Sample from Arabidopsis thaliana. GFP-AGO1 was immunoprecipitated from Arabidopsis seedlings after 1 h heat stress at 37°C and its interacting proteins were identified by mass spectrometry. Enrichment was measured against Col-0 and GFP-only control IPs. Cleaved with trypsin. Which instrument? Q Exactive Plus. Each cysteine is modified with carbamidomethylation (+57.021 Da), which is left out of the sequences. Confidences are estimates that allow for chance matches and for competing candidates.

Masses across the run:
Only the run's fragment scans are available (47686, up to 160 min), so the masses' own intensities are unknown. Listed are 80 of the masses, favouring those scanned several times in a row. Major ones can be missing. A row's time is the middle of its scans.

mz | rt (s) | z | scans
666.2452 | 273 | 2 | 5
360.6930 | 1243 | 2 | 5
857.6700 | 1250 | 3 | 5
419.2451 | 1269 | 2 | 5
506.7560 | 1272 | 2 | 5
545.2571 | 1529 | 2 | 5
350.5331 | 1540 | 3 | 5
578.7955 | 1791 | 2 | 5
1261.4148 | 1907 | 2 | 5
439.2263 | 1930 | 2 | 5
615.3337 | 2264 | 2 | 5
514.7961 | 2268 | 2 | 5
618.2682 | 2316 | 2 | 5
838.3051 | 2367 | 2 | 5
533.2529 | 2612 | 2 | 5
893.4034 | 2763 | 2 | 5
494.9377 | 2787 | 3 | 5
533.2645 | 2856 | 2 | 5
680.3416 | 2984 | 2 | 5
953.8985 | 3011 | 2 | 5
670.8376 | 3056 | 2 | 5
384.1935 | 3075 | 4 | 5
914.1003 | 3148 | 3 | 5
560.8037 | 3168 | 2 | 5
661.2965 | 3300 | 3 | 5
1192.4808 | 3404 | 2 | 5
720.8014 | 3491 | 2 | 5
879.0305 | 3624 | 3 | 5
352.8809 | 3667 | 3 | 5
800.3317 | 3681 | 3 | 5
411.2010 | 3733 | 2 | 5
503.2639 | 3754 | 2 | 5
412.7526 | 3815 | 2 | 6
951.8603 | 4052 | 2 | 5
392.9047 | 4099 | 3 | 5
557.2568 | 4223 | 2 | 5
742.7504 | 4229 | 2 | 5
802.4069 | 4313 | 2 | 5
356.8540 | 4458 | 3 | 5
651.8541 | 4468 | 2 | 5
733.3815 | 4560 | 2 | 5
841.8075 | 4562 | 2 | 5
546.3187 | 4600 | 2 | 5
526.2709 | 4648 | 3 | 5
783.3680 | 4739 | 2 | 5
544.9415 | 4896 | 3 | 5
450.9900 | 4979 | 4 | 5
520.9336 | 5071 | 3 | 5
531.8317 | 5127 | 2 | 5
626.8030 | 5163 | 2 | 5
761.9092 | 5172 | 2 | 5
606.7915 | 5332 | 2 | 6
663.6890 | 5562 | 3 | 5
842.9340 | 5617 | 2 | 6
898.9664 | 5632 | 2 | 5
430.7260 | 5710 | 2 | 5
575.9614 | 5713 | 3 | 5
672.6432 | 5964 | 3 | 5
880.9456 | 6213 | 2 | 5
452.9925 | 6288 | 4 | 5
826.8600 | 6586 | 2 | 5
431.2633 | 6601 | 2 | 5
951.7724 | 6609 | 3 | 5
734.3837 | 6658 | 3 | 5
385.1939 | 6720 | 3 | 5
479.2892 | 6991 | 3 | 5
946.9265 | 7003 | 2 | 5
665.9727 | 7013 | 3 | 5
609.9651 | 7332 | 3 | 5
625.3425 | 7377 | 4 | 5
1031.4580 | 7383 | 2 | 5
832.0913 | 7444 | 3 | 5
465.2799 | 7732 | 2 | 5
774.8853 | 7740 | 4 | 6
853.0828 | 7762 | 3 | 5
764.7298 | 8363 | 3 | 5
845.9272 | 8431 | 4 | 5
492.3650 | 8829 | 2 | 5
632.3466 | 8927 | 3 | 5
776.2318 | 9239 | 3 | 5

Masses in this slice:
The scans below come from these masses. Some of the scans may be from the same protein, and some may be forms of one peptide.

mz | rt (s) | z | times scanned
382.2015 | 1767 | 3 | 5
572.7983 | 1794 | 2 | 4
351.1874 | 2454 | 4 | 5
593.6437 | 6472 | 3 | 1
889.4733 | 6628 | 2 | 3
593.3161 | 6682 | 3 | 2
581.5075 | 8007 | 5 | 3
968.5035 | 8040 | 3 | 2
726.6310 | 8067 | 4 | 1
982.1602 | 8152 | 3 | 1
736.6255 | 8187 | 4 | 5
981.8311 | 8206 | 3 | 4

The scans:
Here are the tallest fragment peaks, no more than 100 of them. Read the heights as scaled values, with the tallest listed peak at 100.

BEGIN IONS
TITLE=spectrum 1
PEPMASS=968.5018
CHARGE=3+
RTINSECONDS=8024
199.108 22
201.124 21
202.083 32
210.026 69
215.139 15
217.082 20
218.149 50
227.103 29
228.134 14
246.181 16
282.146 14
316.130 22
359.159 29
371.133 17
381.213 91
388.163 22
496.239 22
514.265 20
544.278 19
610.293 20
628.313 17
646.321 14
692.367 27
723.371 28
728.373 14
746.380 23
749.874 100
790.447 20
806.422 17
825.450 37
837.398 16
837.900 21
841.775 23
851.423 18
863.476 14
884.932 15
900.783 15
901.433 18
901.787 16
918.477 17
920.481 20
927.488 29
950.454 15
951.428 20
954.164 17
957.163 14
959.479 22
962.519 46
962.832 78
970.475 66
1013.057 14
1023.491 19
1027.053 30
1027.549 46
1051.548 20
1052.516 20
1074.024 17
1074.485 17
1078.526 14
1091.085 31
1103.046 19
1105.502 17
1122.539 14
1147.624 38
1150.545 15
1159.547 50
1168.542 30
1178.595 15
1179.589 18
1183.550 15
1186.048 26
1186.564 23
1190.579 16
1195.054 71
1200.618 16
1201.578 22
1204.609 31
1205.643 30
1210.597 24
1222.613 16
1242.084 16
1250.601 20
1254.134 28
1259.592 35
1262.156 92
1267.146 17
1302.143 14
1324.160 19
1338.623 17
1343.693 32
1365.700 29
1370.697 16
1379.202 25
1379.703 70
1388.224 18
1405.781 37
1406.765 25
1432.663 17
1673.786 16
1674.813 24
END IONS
Likeliest peptide: VTCQRPIDREKDILQTVQLNDYAK
Est. probability: 0.99
Also possible: -
Protein: Protein argonaute 1 (AGO1, O04379)
Assigned peaks: y2+ at 218.149 | y3+ at 381.213 | y4+ at 496.239 | y5+ at 610.293 | y6+ at 723.371 | y7+ at 851.423 | y9+ at 1051.548 | y10+ at 1179.589 | y12+ at 1405.781 | b2+ at 201.124 | b8+ at 970.475 | b10++ at 628.313 | b11++ at 692.367 | b12++ at 749.874 | b13++ at 806.422 | b17++ at 1027.053 | b18++ at 1091.085 | b19++ at 1147.624 | b21++ at 1262.156 | b22++ at 1343.693 | b23++ at 1379.202 | b11-H2O+ at 1365.700 | b15-NH3++ at 918.477 | b23-NH3++ at 1370.697 | precursor-H2O+++ at 962.519 | precursor-NH3+++ at 962.832 | internal IDRE at 514.265 | b17++ isotope at 1027.549 | b23++ isotope at 1379.703

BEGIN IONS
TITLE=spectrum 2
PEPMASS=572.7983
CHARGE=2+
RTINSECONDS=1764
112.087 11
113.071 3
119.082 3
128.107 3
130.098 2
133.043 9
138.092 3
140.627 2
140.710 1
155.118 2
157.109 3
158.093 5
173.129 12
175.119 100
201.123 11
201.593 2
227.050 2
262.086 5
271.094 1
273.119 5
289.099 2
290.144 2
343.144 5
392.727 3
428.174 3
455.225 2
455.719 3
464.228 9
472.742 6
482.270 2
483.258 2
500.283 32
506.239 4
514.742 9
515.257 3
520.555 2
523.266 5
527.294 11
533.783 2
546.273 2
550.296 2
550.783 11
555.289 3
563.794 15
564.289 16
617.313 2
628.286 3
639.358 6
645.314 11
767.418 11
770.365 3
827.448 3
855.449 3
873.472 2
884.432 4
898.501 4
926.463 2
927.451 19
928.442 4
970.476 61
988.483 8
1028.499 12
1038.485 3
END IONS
Likeliest peptide: VTCQRPIDR
Est. probability: 0.99
Also possible: -
Protein: Protein argonaute 1 (AGO1, O04379)
Assigned peaks: y1+ at 175.119 | y2+ at 290.144 | y4+ at 500.283 | y6++ at 392.727 | y7++ at 472.742 | y8++ at 523.266 | b2+ at 201.123 | b5+ at 645.314 | b7+ at 855.449 | b8+ at 970.476 | y1-H2O+ at 157.109 | y1-NH3+ at 158.093 | y2-NH3+ at 273.119 | y4-H2O+ at 482.270 | y4-NH3+ at 483.258 | y5-NH3+ at 639.358 | y6-NH3+ at 767.418 | y7-H2O+ at 926.463 | y7-NH3+ at 927.451 | y7-NH3++ at 464.228 | y8-NH3+ at 1028.499 | b3-H2O+ at 343.144 | b5-NH3+ at 628.286 | a2+ at 173.129 | precursor-H2O++ at 563.794 | precursor-NH3++ at 564.289 | internal TC at 262.086 | internal CQ at 289.099 | imm(R-NH3) at 112.087 | imm(C(cam)) at 133.043

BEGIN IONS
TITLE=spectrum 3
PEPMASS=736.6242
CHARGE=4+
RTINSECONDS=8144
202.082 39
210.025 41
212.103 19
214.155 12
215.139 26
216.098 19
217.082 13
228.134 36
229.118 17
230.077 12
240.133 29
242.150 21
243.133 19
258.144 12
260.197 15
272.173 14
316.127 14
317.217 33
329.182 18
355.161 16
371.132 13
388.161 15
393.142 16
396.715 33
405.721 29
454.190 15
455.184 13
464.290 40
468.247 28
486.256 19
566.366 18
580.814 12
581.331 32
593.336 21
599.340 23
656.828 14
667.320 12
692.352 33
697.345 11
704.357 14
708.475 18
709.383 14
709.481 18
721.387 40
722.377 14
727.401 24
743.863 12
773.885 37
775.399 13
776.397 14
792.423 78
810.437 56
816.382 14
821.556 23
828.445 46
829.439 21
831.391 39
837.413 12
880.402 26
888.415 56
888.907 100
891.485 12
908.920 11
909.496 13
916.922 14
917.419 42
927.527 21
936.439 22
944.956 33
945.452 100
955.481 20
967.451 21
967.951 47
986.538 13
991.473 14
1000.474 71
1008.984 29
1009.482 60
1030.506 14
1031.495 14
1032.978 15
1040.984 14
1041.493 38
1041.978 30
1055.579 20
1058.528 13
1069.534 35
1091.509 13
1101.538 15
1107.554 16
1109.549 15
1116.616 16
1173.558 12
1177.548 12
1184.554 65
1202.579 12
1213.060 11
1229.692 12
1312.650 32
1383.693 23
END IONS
Likeliest peptide: EKDILQTVQLNDYAKDNYAQEFGIK
Est. probability: 0.99
Also possible: -
Protein: Protein argonaute 1 (AGO1, O04379)
Assigned peaks: y2+ at 260.197 | y3+ at 317.217 | y4+ at 464.290 | y5+ at 593.336 | y6+ at 721.387 | y7+ at 792.423 | y7++ at 396.715 | y8+ at 955.481 | y9+ at 1069.534 | y10+ at 1184.554 | y11+ at 1312.650 | y11++ at 656.828 | y12+ at 1383.693 | y12++ at 692.352 | y13++ at 773.885 | y14++ at 831.391 | y15++ at 888.415 | y16++ at 944.956 | y17++ at 1008.984 | y18++ at 1058.528 | b2+ at 258.144 | b4+ at 486.256 | b5+ at 599.340 | b6+ at 727.401 | b7+ at 828.445 | b8+ at 927.527 | b9+ at 1055.579 | y6-NH3+ at 704.357 | y7-NH3+ at 775.399 | y16-NH3++ at 936.439 | y17-NH3++ at 1000.474 | b2-H2O+ at 240.133 | b3-H2O+ at 355.161 | b4-H2O+ at 468.247 | b5-H2O+ at 581.331 | b6-H2O+ at 709.383 | b7-H2O+ at 810.437 | b7-H2O++ at 405.721 | b8-H2O+ at 909.496 | internal ND-CO at 202.082 | internal LQ-CO at 214.155 | internal VQ at 228.134 | internal DI at 229.118 | internal ND at 230.077 | internal LQ at 242.150 | internal QTV at 329.182 | internal NDY at 393.142 | y17++ isotope at 1009.482

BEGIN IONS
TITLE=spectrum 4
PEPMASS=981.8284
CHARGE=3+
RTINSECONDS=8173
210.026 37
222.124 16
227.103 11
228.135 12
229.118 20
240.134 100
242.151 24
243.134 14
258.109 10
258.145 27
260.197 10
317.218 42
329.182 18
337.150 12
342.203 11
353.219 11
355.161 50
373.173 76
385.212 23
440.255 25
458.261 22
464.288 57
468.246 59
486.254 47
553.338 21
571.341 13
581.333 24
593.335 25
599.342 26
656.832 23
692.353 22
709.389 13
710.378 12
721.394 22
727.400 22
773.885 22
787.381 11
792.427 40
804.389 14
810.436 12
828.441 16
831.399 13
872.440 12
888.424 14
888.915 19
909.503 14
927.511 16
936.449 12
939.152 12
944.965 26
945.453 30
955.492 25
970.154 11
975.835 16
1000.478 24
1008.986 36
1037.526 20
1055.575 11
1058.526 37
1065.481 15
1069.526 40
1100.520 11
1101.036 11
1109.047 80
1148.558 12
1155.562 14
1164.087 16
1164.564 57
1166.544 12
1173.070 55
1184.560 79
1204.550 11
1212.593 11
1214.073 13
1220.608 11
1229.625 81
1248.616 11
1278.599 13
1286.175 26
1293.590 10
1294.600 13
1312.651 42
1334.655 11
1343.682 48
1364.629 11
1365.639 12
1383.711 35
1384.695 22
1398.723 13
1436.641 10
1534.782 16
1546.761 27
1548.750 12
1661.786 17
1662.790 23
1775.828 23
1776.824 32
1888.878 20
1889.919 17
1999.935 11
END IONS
Same neutral mass as scan 3, at another charge and at about the same time. The peaks in common include scan 3's y12+, y12++, y13++, y14++, y15++, y16++, y17++ and y18++.
Likeliest peptide: EKDILQTVQLNDYAKDNYAQEFGIK
Est. probability: 0.99
Also possible: -
Protein: Protein argonaute 1 (AGO1, O04379)
Assigned peaks: y2+ at 260.197 | y3+ at 317.218 | y4+ at 464.288 | y5+ at 593.335 | y6+ at 721.394 | y7+ at 792.427 | y8+ at 955.492 | y9+ at 1069.526 | y10+ at 1184.560 | y11+ at 1312.651 | y11++ at 656.832 | y12+ at 1383.711 | y12++ at 692.353 | y13+ at 1546.761 | y13++ at 773.885 | y14+ at 1661.786 | y14++ at 831.399 | y15+ at 1775.828 | y15++ at 888.424 | y16++ at 944.965 | y17++ at 1008.986 | y18++ at 1058.526 | y19++ at 1109.047 | y20++ at 1173.070 | y21++ at 1229.625 | y22++ at 1286.175 | y23++ at 1343.682 | b2+ at 258.145 | b3+ at 373.173 | b4+ at 486.254 | b5+ at 599.342 | b6+ at 727.400 | b7+ at 828.441 | b8+ at 927.511 | b9+ at 1055.575 | y10-H2O+ at 1166.544 | y16-NH3++ at 936.449 | y17-NH3+ at 1999.935 | y17-NH3++ at 1000.478 | y19-NH3++ at 1100.520 | y20-H2O++ at 1164.087 | y20-NH3++ at 1164.564 | y21-H2O++ at 1220.608 | y23-H2O++ at 1334.655 | y24-H2O++ at 1398.723 | b2-H2O+ at 240.134 | b3-H2O+ at 355.161 | b4-H2O+ at 468.246 | b5-H2O+ at 581.333 | b6-H2O+ at 709.389 | b6-NH3+ at 710.378 | b7-H2O+ at 810.436 | b8-H2O+ at 909.503 | a4+ at 458.261 | precursor-H2O+++ at 975.835 | internal VQ at 228.135 | internal DI at 229.118 | internal LQ at 242.151 | internal QE at 258.109 | internal QTV at 329.182 | internal DIL at 342.203 | y14+ isotope at 1662.790 | y15+ isotope at 1776.824

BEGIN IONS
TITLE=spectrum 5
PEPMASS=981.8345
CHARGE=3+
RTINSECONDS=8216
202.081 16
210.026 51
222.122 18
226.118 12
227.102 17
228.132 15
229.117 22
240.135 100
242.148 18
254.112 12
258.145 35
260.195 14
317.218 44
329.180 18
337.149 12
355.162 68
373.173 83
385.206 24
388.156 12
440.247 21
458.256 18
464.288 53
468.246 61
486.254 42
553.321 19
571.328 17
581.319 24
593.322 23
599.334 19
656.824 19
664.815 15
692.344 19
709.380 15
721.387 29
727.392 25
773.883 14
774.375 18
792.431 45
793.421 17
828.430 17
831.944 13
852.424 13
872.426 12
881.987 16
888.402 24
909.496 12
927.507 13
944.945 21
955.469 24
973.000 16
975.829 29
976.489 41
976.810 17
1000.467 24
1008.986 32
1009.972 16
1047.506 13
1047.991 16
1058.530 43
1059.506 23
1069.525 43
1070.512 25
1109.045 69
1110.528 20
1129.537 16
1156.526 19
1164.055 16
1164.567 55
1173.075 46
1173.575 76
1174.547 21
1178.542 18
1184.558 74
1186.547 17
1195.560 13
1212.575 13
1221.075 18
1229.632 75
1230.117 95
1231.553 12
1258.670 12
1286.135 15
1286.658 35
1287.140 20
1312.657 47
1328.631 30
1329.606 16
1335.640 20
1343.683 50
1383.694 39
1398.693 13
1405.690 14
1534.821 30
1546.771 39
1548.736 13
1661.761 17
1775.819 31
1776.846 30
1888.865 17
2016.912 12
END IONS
Same neutral mass as scan 3, at another charge. Shared peaks include scan 3's y11++, y12+, y12++, y13++, y15++, y16++, y17++ and y18++.
Likeliest peptide: EKDILQTVQLNDYAKDNYAQEFGIK
Est. probability: 0.90
Also possible: -
Protein: Protein argonaute 1 (AGO1, O04379)
Assigned peaks: y2+ at 260.195 | y3+ at 317.218 | y4+ at 464.288 | y5+ at 593.322 | y6+ at 721.387 | y7+ at 792.431 | y9+ at 1069.525 | y10+ at 1184.558 | y11+ at 1312.657 | y11++ at 656.824 | y12+ at 1383.694 | y12++ at 692.344 | y13+ at 1546.771 | y13++ at 773.883 | y14+ at 1661.761 | y15+ at 1775.819 | y15++ at 888.402 | y16++ at 944.945 | y17++ at 1008.986 | y18++ at 1058.530 | y19++ at 1109.045 | y20++ at 1173.075 | y21++ at 1229.632 | y22++ at 1286.135 | y23++ at 1343.683 | b2+ at 258.145 | b3+ at 373.173 | b4+ at 486.254 | b5+ at 599.334 | b6+ at 727.392 | b8+ at 927.507 | y17-NH3++ at 1000.467 | y20-H2O++ at 1164.055 | y20-NH3++ at 1164.567 | y24-H2O++ at 1398.693 | b2-H2O+ at 240.135 | b3-H2O+ at 355.162 | b4-H2O+ at 468.246 | b5-H2O+ at 581.319 | b6-H2O+ at 709.380 | b8-H2O+ at 909.496 | precursor-H2O+++ at 975.829 | internal VQ at 228.132 | internal DI at 229.117 | internal LQ at 242.148 | internal QTV at 329.180 | y20++ isotope at 1173.575

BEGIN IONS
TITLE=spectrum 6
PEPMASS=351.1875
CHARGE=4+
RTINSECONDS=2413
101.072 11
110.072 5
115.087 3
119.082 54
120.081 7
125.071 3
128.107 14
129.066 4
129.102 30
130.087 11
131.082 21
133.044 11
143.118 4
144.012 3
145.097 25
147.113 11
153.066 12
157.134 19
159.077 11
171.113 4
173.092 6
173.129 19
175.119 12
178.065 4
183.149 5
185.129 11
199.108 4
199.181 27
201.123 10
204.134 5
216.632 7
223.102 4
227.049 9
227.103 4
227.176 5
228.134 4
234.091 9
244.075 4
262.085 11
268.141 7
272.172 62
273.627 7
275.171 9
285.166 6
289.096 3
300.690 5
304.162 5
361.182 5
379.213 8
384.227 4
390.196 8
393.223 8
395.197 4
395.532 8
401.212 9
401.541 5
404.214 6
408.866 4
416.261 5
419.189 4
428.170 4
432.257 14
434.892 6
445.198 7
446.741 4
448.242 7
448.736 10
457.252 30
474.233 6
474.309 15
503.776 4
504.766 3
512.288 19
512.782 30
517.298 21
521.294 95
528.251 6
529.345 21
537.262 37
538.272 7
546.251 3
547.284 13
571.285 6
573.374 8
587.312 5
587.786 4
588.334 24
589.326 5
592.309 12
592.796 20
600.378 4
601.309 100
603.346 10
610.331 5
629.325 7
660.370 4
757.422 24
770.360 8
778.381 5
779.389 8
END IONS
Relative to scan 2, this peptide measures about 257.14 Da heavier. Shared peaks include that scan's b2+. Moved by the same mass, divided by the ion's charge: that scan's y1+ to 432.257 (y3+ here), y2+ to 547.284 (y4+ here), y4+ to 757.422 (y6+ here), y6++ to 521.294 (y8++ here), y7++ to 601.309 (y9++ here).
Likeliest peptide: VTCQRPIDREK
Est. probability: 0.99
Also possible: -
Protein: Protein argonaute 1 (AGO1, O04379)
Assigned peaks: y1+ at 147.113 | y3+ at 432.257 | y3++ at 216.632 | y4+ at 547.284 | y5+ at 660.370 | y6+ at 757.422 | y6++ at 379.213 | y8++ at 521.294 | y9++ at 601.309 | y9+++ at 401.212 | y10+++ at 434.892 | b2+ at 201.123 | y1-H2O+ at 129.102 | y1-NH3+ at 130.087 | y8-H2O++ at 512.288 | y8-NH3++ at 512.782 | y9-H2O++ at 592.309 | y9-NH3++ at 592.796 | a2+ at 173.129 | internal CQR at 445.198 | imm(Q) at 101.072 | imm(C(cam)) at 133.044

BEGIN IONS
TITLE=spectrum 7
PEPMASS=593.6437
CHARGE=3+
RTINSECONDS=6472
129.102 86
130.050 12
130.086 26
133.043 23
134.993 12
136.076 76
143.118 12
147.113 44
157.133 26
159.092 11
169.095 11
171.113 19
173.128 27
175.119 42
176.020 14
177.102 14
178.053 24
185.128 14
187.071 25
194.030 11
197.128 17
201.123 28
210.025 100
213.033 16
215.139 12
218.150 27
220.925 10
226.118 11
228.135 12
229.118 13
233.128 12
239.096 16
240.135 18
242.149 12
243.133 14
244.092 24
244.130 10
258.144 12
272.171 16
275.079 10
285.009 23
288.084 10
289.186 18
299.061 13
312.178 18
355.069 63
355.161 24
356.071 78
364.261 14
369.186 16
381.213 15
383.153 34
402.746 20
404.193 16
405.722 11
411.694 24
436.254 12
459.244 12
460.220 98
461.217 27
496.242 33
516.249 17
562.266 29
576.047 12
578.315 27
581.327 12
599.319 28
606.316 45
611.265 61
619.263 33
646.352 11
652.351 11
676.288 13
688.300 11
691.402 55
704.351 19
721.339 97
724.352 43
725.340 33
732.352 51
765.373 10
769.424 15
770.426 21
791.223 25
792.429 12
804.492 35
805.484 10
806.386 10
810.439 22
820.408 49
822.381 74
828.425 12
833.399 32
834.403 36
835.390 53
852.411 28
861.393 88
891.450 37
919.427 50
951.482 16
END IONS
Relative to scan 1, the neutral mass is about 1124.57 Da lighter. Recurring here: that scan's y2+, y3+ and y4+.
Likeliest peptide: EKDILQTVQLN(+0.98)DYAK
Est. probability: 0.99
Also possible: -
Protein: Protein argonaute 1 (AGO1, O04379)
Assigned peaks: y1+ at 147.113 | y2+ at 218.150 | y3+ at 381.213 | y4+ at 496.242 | y5+ at 611.265 | y6+ at 724.352 | y7+ at 852.411 | y8+ at 951.482 | b2+ at 258.144 | y1-H2O+ at 129.102 | y1-NH3+ at 130.086 | y2-NH3+ at 201.123 | y7-H2O+ at 834.403 | y7-NH3+ at 835.390 | b2-H2O+ at 240.135 | b3-H2O+ at 355.161 | b5-H2O+ at 581.327 | b7-H2O+ at 810.439 | b7-H2O++ at 405.722 | imm(Y) at 136.076

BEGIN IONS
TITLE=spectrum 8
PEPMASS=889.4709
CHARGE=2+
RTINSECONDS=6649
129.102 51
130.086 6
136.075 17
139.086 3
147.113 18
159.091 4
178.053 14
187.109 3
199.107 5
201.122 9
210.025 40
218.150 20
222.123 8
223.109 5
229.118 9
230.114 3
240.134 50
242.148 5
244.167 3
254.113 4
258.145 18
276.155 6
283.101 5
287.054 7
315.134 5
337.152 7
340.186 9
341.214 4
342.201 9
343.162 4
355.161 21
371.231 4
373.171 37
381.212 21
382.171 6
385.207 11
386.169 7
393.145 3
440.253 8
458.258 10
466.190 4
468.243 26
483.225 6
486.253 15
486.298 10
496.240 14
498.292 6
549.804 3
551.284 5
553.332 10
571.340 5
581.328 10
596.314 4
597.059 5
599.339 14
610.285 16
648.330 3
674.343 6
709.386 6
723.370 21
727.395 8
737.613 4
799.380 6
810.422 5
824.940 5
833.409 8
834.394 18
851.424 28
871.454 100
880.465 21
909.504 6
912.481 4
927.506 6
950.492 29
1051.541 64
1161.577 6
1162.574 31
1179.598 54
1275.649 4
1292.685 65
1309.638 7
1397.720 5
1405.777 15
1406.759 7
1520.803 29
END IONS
Relative to scan 7, the neutral mass is about 0.98 Da lighter. The peaks in common include scan 7's b2+, y1+, y2+, y3+ and y4+. Moved by the same mass: scan 7's y5+ to 610.285, y6+ to 723.370, y7+ to 851.424, y8+ to 950.492.
Likeliest peptide: EKDILQTVQLNDYAK
Est. probability: 0.99
Also possible: -
Protein: Protein argonaute 1 (AGO1, O04379)
Assigned peaks: y1+ at 147.113 | y2+ at 218.150 | y3+ at 381.212 | y4+ at 496.240 | y5+ at 610.285 | y6+ at 723.370 | y7+ at 851.424 | y8+ at 950.492 | y9+ at 1051.541 | y10+ at 1179.598 | y11+ at 1292.685 | y12+ at 1405.777 | y13+ at 1520.803 | y14++ at 824.940 | b2+ at 258.145 | b3+ at 373.171 | b4+ at 486.253 | b5+ at 599.339 | b6+ at 727.395 | b8+ at 927.506 | b12+ at 1397.720 | y1-H2O+ at 129.102 | y1-NH3+ at 130.086 | y2-NH3+ at 201.122 | y7-H2O+ at 833.409 | y7-NH3+ at 834.394 | y10-H2O+ at 1161.577 | y10-NH3+ at 1162.574 | y11-NH3+ at 1275.649 | b2-H2O+ at 240.134 | b3-H2O+ at 355.161 | b4-H2O+ at 468.243 | b5-H2O+ at 581.328 | b6-H2O+ at 709.386 | b8-H2O+ at 909.504 | a4+ at 458.258 | a5+ at 571.340 | precursor-H2O++ at 880.465 | internal DI at 229.118 | internal QT at 230.114 | internal LQ at 242.148 | internal DIL at 342.201 | internal LND at 343.162 | imm(Y) at 136.075

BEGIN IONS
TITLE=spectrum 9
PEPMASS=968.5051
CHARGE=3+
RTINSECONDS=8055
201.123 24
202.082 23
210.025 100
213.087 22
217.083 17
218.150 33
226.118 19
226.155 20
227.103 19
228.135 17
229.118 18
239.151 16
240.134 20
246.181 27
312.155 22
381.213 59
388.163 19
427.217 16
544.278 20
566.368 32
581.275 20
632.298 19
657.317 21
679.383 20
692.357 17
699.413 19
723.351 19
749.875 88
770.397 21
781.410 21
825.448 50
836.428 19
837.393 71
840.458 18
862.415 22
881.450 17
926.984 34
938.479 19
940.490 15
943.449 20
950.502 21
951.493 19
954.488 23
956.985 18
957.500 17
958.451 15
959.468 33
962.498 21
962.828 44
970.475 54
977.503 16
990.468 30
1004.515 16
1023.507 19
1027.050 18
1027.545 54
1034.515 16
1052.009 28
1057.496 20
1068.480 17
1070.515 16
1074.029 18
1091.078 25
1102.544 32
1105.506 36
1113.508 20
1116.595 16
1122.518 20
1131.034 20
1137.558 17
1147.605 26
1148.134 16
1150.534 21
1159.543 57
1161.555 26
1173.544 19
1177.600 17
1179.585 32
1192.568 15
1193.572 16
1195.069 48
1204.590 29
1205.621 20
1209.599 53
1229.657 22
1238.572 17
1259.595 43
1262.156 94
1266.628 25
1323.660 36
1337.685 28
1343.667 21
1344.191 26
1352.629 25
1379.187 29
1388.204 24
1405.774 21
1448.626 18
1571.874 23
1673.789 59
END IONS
Same precursor as scan 1. Recurring here: that scan's b19++, b21++, b22++, b23++, y2+, y3+, y10+ and y12+.
Likeliest peptide: VTCQRPIDREKDILQTVQLNDYAK
Est. probability: 0.99
Also possible: -
Protein: Protein argonaute 1 (AGO1, O04379)
Assigned peaks: y2+ at 218.150 | y3+ at 381.213 | y8+ at 950.502 | y10+ at 1179.585 | y12+ at 1405.774 | b2+ at 201.123 | b8+ at 970.475 | b11++ at 692.357 | b12++ at 749.875 | b15++ at 926.984 | b16++ at 977.503 | b17++ at 1027.050 | b18++ at 1091.078 | b19++ at 1147.605 | b21++ at 1262.156 | b22++ at 1343.667 | b23++ at 1379.187 | y9-NH3+ at 1034.515 | b10-NH3+ at 1238.572 | precursor-H2O+++ at 962.498 | precursor-NH3+++ at 962.828

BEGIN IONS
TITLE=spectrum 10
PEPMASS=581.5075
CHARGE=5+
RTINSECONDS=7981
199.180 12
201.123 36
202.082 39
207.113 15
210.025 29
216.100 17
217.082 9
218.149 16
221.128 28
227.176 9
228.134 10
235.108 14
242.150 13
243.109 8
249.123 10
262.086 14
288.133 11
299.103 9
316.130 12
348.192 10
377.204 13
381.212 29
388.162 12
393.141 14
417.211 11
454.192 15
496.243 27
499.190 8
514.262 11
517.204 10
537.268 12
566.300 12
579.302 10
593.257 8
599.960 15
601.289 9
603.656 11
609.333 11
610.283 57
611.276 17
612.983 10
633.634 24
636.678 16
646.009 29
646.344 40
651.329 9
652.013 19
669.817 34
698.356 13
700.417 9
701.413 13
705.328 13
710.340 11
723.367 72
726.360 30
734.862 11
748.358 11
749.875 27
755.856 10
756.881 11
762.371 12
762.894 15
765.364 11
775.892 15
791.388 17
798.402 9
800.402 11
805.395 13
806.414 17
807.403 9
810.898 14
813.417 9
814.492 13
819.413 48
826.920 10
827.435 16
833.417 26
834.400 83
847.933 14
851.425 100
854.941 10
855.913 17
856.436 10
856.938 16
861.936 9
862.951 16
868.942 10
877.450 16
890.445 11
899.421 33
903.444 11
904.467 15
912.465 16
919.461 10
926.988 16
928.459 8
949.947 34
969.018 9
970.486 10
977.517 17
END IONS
The same neutral mass as scan 9, in a different charge state. The peaks in common include scan 9's b2+, b8+, b12++, b15++, b16++, y2+ and y3+.
Likeliest peptide: VTCQRPIDREKDILQTVQLNDYAK
Est. probability: 0.99
Also possible: -
Protein: Protein argonaute 1 (AGO1, O04379)
Assigned peaks: y2+ at 218.149 | y3+ at 381.212 | y4+ at 496.243 | y5+ at 610.283 | y6+ at 723.367 | y7+ at 851.425 | b2+ at 201.123 | b8+ at 970.486 | b12++ at 749.875 | b13++ at 806.414 | b14++ at 862.951 | b15++ at 926.988 | b16++ at 977.517 | b16+++ at 652.013 | y5-NH3+ at 593.257 | y7-H2O+ at 833.417 | y7-NH3+ at 834.400 | y7-H2O++ at 417.211 | b16-NH3++ at 969.018 | internal NDY at 393.141
Looks chimeric with: SNWEAGNTFTCSVLHEGLHNHHTEK (5+, m/z 581.87): b2+ at 202.082 | y3+ at 377.204 | b3+ at 388.162 | y4+ at 514.262 | b4+ at 517.204 | y6+ at 765.364

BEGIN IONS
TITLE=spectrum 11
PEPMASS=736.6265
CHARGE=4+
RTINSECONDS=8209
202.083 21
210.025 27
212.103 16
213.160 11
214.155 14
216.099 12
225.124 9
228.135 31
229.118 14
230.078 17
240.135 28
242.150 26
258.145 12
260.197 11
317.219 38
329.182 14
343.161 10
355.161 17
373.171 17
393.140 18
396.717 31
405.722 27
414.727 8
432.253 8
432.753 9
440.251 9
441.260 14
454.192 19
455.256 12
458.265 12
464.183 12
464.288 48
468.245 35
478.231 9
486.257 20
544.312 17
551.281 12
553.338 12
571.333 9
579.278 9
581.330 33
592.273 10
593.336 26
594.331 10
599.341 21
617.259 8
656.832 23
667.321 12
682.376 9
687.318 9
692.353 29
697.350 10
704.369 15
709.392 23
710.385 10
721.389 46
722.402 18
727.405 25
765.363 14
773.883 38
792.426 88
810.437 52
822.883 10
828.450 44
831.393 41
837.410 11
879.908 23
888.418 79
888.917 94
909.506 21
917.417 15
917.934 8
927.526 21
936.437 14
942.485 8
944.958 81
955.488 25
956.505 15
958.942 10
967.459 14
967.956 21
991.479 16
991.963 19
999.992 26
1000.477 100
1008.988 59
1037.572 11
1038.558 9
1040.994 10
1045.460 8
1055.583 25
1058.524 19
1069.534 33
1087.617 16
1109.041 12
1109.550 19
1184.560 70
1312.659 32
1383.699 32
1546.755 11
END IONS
The same neutral mass as scan 5, at another charge and at about the same time. Recurring here: that scan's y12++, y13+, y13++, y15++, y16++, y17++, y18++ and y19++.
Likeliest peptide: EKDILQTVQLNDYAKDNYAQEFGIK
Est. probability: 0.99
Also possible: -
Protein: Protein argonaute 1 (AGO1, O04379)
Assigned peaks: y2+ at 260.197 | y3+ at 317.219 | y4+ at 464.288 | y5+ at 593.336 | y6+ at 721.389 | y7+ at 792.426 | y7++ at 396.717 | y8+ at 955.488 | y9+ at 1069.534 | y10+ at 1184.560 | y11+ at 1312.659 | y11++ at 656.832 | y12+ at 1383.699 | y12++ at 692.353 | y13+ at 1546.755 | y13++ at 773.883 | y14++ at 831.393 | y15++ at 888.418 | y16++ at 944.958 | y17++ at 1008.988 | y18++ at 1058.524 | y19++ at 1109.041 | b2+ at 258.145 | b3+ at 373.171 | b4+ at 486.257 | b5+ at 599.341 | b6+ at 727.405 | b7+ at 828.450 | b7++ at 414.727 | b9+ at 1055.583 | y6-NH3+ at 704.369 | y13-NH3++ at 765.363 | y14-NH3++ at 822.883 | y15-NH3++ at 879.908 | y16-NH3++ at 936.437 | y17-H2O++ at 999.992 | y17-NH3++ at 1000.477 | b2-H2O+ at 240.135 | b3-H2O+ at 355.161 | b4-H2O+ at 468.245 | b5-H2O+ at 581.330 | b6-H2O+ at 709.392 | b7-H2O+ at 810.437 | b7-H2O++ at 405.722 | b8-H2O+ at 909.506 | b8-H2O++ at 455.256 | b9-H2O+ at 1037.572 | b9-NH3+ at 1038.558 | a4+ at 458.265 | internal ND-CO at 202.083 | internal LQ-CO at 214.155 | internal VQ at 228.135 | internal DI at 229.118 | internal ND at 230.078 | internal LQ at 242.150 | internal QTV at 329.182 | internal LND at 343.161 | internal NDY at 393.140 | internal DYAK at 478.231 | y15++ isotope at 888.917 | y19++ isotope at 1109.550

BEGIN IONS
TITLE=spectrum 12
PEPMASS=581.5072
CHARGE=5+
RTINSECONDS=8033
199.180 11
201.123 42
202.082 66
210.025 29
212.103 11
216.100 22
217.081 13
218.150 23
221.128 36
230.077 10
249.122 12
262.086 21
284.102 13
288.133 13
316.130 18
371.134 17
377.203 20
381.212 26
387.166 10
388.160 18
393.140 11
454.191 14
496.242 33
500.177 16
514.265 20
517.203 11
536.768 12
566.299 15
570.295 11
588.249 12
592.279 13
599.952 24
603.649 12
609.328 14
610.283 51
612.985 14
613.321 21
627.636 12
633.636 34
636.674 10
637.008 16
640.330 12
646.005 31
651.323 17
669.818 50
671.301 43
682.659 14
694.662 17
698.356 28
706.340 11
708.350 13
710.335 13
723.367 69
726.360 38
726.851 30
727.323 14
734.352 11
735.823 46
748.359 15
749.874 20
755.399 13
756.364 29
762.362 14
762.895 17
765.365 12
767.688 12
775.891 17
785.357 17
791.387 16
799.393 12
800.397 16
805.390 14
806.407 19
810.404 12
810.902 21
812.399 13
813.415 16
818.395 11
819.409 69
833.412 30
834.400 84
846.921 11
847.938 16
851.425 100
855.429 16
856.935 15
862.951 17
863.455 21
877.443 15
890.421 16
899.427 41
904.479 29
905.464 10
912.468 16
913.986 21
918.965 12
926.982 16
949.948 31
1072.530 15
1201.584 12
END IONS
Same precursor as scan 10. Shared peaks include that scan's b14++, b15++, y2+, y3+, y4+, y5+, y6+ and y7+.
Likeliest peptide: VTCQRPIDREKDILQTVQLNDYAK
Est. probability: 0.90
Also possible: -
Protein: Protein argonaute 1 (AGO1, O04379)
Assigned peaks: y2+ at 218.150 | y3+ at 381.212 | y4+ at 496.242 | y5+ at 610.283 | y6+ at 723.367 | y7+ at 851.425 | b2+ at 201.123 | b12++ at 749.874 | b14++ at 862.951 | b15++ at 926.982 | y6-NH3+ at 706.340 | y7-H2O+ at 833.412 | y7-NH3+ at 834.400 | internal NDY at 393.140 | b14++ isotope at 863.455
Looks chimeric with: SNWEAGNTFTCSVLHEGLHNHHTEK (5+, m/z 581.87): b2+ at 202.082 | y3+ at 377.203 | b3+ at 388.160 | y4+ at 514.265 | b4+ at 517.203 | y5+ at 651.323 | y6+ at 765.365 | y9+ at 1072.530

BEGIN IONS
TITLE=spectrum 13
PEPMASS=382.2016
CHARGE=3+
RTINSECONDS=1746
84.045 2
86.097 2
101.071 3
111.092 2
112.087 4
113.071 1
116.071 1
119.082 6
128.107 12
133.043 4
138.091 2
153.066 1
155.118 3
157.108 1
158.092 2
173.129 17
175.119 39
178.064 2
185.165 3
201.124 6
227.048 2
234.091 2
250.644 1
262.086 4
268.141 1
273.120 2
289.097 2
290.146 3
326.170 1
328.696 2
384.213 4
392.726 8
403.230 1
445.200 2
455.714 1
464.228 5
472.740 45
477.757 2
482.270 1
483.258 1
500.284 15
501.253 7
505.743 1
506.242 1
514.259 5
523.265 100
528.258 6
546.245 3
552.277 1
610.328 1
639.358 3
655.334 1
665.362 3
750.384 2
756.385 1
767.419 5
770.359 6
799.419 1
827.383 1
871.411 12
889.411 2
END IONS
The same neutral mass as scan 2, in a different charge state and at about the same time. The peaks in common include scan 2's b2+, y1+, y2+, y4+, y6++, y7++ and y8++.
Likeliest peptide: VTCQRPIDR
Est. probability: 0.99
Also possible: -
Protein: Protein argonaute 1 (AGO1, O04379)
Assigned peaks: y1+ at 175.119 | y2+ at 290.146 | y3+ at 403.230 | y4+ at 500.284 | y4++ at 250.644 | y5++ at 328.696 | y6++ at 392.726 | y7++ at 472.740 | y8++ at 523.265 | b2+ at 201.124 | y1-H2O+ at 157.108 | y1-NH3+ at 158.092 | y2-NH3+ at 273.120 | y4-H2O+ at 482.270 | y4-NH3+ at 483.258 | y5-NH3+ at 639.358 | y6-NH3+ at 767.419 | y6-NH3++ at 384.213 | y7-NH3++ at 464.228 | y8-H2O++ at 514.259 | a2+ at 173.129 | internal TC-CO at 234.091 | internal TC at 262.086 | internal CQ at 289.097 | internal PID at 326.170 | internal CQR at 445.200 | internal TCQR at 546.245 | imm(Q-NH3) at 84.045 | imm(L/I) at 86.097 | imm(Q) at 101.071 | imm(R-NH3) at 112.087 | imm(C(cam)) at 133.043

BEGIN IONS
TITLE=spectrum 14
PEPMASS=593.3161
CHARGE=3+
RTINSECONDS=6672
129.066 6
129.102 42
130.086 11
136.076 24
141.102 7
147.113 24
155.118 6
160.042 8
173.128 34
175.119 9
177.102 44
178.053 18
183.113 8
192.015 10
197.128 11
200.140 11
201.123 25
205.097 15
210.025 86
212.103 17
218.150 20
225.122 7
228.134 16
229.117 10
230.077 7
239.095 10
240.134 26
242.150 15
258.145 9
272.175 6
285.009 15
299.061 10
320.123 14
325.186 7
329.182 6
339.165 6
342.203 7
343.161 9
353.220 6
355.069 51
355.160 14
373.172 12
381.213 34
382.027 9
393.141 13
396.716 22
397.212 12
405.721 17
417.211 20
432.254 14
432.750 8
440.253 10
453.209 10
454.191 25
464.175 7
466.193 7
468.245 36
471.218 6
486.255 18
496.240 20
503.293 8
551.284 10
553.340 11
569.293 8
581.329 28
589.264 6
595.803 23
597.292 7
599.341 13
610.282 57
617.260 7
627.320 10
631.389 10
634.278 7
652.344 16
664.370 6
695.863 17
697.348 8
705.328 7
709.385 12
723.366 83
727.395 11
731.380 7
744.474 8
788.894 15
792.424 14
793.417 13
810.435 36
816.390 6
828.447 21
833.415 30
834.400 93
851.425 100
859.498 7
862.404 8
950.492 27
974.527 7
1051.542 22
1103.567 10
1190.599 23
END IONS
The same neutral mass as scan 8, at another charge and at about the same time. Shared peaks include that scan's y2+, y3+, y4+, y5+, y6+, y7+, y8+ and y9+.
Likeliest peptide: EKDILQTVQLNDYAK
Est. probability: 0.99
Also possible: -
Protein: Protein argonaute 1 (AGO1, O04379)
Assigned peaks: y1+ at 147.113 | y2+ at 218.150 | y3+ at 381.213 | y4+ at 496.240 | y5+ at 610.282 | y6+ at 723.366 | y7+ at 851.425 | y8+ at 950.492 | y9+ at 1051.542 | b2+ at 258.145 | b3+ at 373.172 | b4+ at 486.255 | b5+ at 599.341 | b6+ at 727.395 | b7+ at 828.447 | y1-H2O+ at 129.102 | y1-NH3+ at 130.086 | y2-H2O+ at 200.140 | y2-NH3+ at 201.123 | y7-H2O+ at 833.415 | y7-NH3+ at 834.400 | y7-H2O++ at 417.211 | b2-H2O+ at 240.134 | b3-H2O+ at 355.160 | b4-H2O+ at 468.245 | b5-H2O+ at 581.329 | b6-H2O+ at 709.385 | b7-H2O+ at 810.435 | b7-H2O++ at 405.721 | internal VQ at 228.134 | internal DI at 229.117 | internal ND at 230.077 | internal LQ at 242.150 | internal QTV at 329.182 | internal DIL at 342.203 | internal LND at 343.161 | internal NDY at 393.141 | internal NDYA at 464.175 | internal QLND at 471.218 | imm(Y) at 136.076

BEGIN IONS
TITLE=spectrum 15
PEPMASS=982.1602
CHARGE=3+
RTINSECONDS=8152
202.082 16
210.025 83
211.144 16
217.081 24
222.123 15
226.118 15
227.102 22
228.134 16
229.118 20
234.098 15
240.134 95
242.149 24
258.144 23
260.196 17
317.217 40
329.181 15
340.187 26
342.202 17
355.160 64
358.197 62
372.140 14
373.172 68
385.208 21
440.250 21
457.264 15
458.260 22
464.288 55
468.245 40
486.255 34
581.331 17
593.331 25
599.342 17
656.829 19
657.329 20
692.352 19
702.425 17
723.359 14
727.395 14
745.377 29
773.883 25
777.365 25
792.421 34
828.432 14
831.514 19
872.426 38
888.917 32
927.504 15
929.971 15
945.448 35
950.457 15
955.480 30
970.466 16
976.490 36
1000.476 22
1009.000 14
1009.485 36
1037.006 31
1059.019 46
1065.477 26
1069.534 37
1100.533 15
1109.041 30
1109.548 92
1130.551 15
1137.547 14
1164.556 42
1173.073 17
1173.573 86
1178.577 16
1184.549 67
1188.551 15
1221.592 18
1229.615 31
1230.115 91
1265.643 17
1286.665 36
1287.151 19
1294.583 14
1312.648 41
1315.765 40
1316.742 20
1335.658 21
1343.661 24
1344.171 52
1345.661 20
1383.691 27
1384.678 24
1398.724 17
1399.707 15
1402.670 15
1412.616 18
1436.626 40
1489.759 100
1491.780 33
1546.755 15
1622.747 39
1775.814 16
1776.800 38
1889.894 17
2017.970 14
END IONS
Compared with scan 5, this peptide measures about 0.98 Da heavier. The peaks in common include that scan's y9+, y10+, y11+, y11++, y12+, y12++, y13+ and y13++. Moved by the same mass, divided by the ion's charge: scan 5's y15+ to 1776.800, y16++ to 945.448, y17++ to 1009.485, y18++ to 1059.019, y19++ to 1109.548.
Likeliest peptide: EKDILQTVQLN(+0.98)DYAKDNYAQEFGIK
Est. probability: 0.98
Also possible: -
Protein: Protein argonaute 1 (AGO1, O04379)
Assigned peaks: y2+ at 260.196 | y3+ at 317.217 | y4+ at 464.288 | y5+ at 593.331 | y7+ at 792.421 | y8+ at 955.480 | y9+ at 1069.534 | y10+ at 1184.549 | y11+ at 1312.648 | y11++ at 656.829 | y12+ at 1383.691 | y12++ at 692.352 | y13+ at 1546.755 | y13++ at 773.883 | y15+ at 1776.800 | y15++ at 888.917 | y16+ at 1889.894 | y16++ at 945.448 | y17+ at 2017.970 | y17++ at 1009.485 | y18++ at 1059.019 | y19++ at 1109.548 | y20++ at 1173.573 | y21++ at 1230.115 | y22++ at 1286.665 | y23++ at 1344.171 | b2+ at 258.144 | b3+ at 373.172 | b4+ at 486.255 | b5+ at 599.342 | b6+ at 727.395 | b7+ at 828.432 | b8+ at 927.504 | b12+ at 1398.724 | b24++ at 1399.707 | y17-H2O++ at 1000.476 | y19-H2O++ at 1100.533 | y20-H2O++ at 1164.556 | y21-NH3++ at 1221.592 | y23-NH3++ at 1335.658 | b2-H2O+ at 240.134 | b3-H2O+ at 355.160 | b4-H2O+ at 468.245 | b5-H2O+ at 581.331 | b16-NH3++ at 929.971 | a4+ at 458.260 | precursor-NH3+++ at 976.490 | internal VQ at 228.134 | internal DI at 229.118 | internal LQ at 242.149 | internal QTV at 329.181 | internal DIL at 342.202 | y11++ isotope at 657.329

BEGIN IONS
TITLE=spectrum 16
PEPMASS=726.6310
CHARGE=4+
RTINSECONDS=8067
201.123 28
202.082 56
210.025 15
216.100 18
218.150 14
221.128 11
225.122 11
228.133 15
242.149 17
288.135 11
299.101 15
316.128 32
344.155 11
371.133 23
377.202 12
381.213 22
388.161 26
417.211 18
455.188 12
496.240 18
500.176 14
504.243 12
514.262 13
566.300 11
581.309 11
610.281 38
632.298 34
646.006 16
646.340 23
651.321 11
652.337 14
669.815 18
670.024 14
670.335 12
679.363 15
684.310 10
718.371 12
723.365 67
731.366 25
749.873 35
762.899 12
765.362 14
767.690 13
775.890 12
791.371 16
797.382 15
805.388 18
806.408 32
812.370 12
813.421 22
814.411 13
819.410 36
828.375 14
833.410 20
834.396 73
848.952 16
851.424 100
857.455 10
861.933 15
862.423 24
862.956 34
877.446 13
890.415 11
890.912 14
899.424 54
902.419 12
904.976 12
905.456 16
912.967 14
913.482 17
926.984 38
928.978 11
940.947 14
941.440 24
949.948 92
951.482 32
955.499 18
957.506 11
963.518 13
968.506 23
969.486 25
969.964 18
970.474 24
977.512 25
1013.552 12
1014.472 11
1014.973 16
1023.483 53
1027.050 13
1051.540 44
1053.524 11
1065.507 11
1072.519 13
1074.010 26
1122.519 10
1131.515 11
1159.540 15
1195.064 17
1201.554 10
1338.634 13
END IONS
The same neutral mass as scan 9, in a different charge state and at about the same time. Shared peaks include scan 9's b2+, b8+, b12++, b15++, b16++, b17++, y2+ and y3+.
Likeliest peptide: VTCQRPIDREKDILQTVQLNDYAK
Est. probability: 0.99
Also possible: -
Protein: Protein argonaute 1 (AGO1, O04379)
Assigned peaks: y2+ at 218.150 | y3+ at 381.213 | y4+ at 496.240 | y5+ at 610.281 | y6+ at 723.365 | y7+ at 851.424 | y9+ at 1051.540 | b2+ at 201.123 | b8+ at 970.474 | b12++ at 749.873 | b13++ at 806.408 | b14++ at 862.956 | b15++ at 926.984 | b16++ at 977.512 | b17++ at 1027.050 | y7-H2O+ at 833.410 | y7-NH3+ at 834.396 | y7-H2O++ at 417.211 | b16-H2O++ at 968.506
Looks chimeric with: SNWEAGNTFTCSVLHEGLHNHHTEK (4+, m/z 727.08): b2+ at 202.082 | y3+ at 377.202 | b3+ at 388.161 | y4+ at 514.262 | y5+ at 651.321 | y6+ at 765.362 | y7+ at 902.419 | y9+ at 1072.519 | y11+ at 1338.634

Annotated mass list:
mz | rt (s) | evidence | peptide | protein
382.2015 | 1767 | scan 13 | VTCQRPIDR | AGO1
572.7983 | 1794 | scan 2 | VTCQRPIDR | AGO1
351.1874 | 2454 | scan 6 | VTCQRPIDREK | AGO1
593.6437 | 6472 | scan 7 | EKDILQTVQLN(+0.98)DYAK | AGO1
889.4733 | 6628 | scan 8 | EKDILQTVQLNDYAK | AGO1
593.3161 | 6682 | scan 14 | EKDILQTVQLNDYAK | AGO1
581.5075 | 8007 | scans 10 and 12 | VTCQRPIDREKDILQTVQLNDYAK | AGO1
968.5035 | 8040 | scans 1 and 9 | VTCQRPIDREKDILQTVQLNDYAK | AGO1
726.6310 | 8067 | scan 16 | VTCQRPIDREKDILQTVQLNDYAK | AGO1
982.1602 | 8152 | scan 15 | EKDILQTVQLN(+0.98)DYAKDNYAQEFGIK | AGO1
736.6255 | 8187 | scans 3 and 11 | EKDILQTVQLNDYAKDNYAQEFGIK | AGO1
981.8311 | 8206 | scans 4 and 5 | EKDILQTVQLNDYAKDNYAQEFGIK | AGO1

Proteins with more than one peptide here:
- Scans 1, 2, 3, 4, 5, 6, 7, 8, 9, 10, 11, 12, 13, 14, 15 and 16: 5 peptides of Protein argonaute 1 (AGO1, O04379). These scans cover residues 520-553 of its 1048 residues.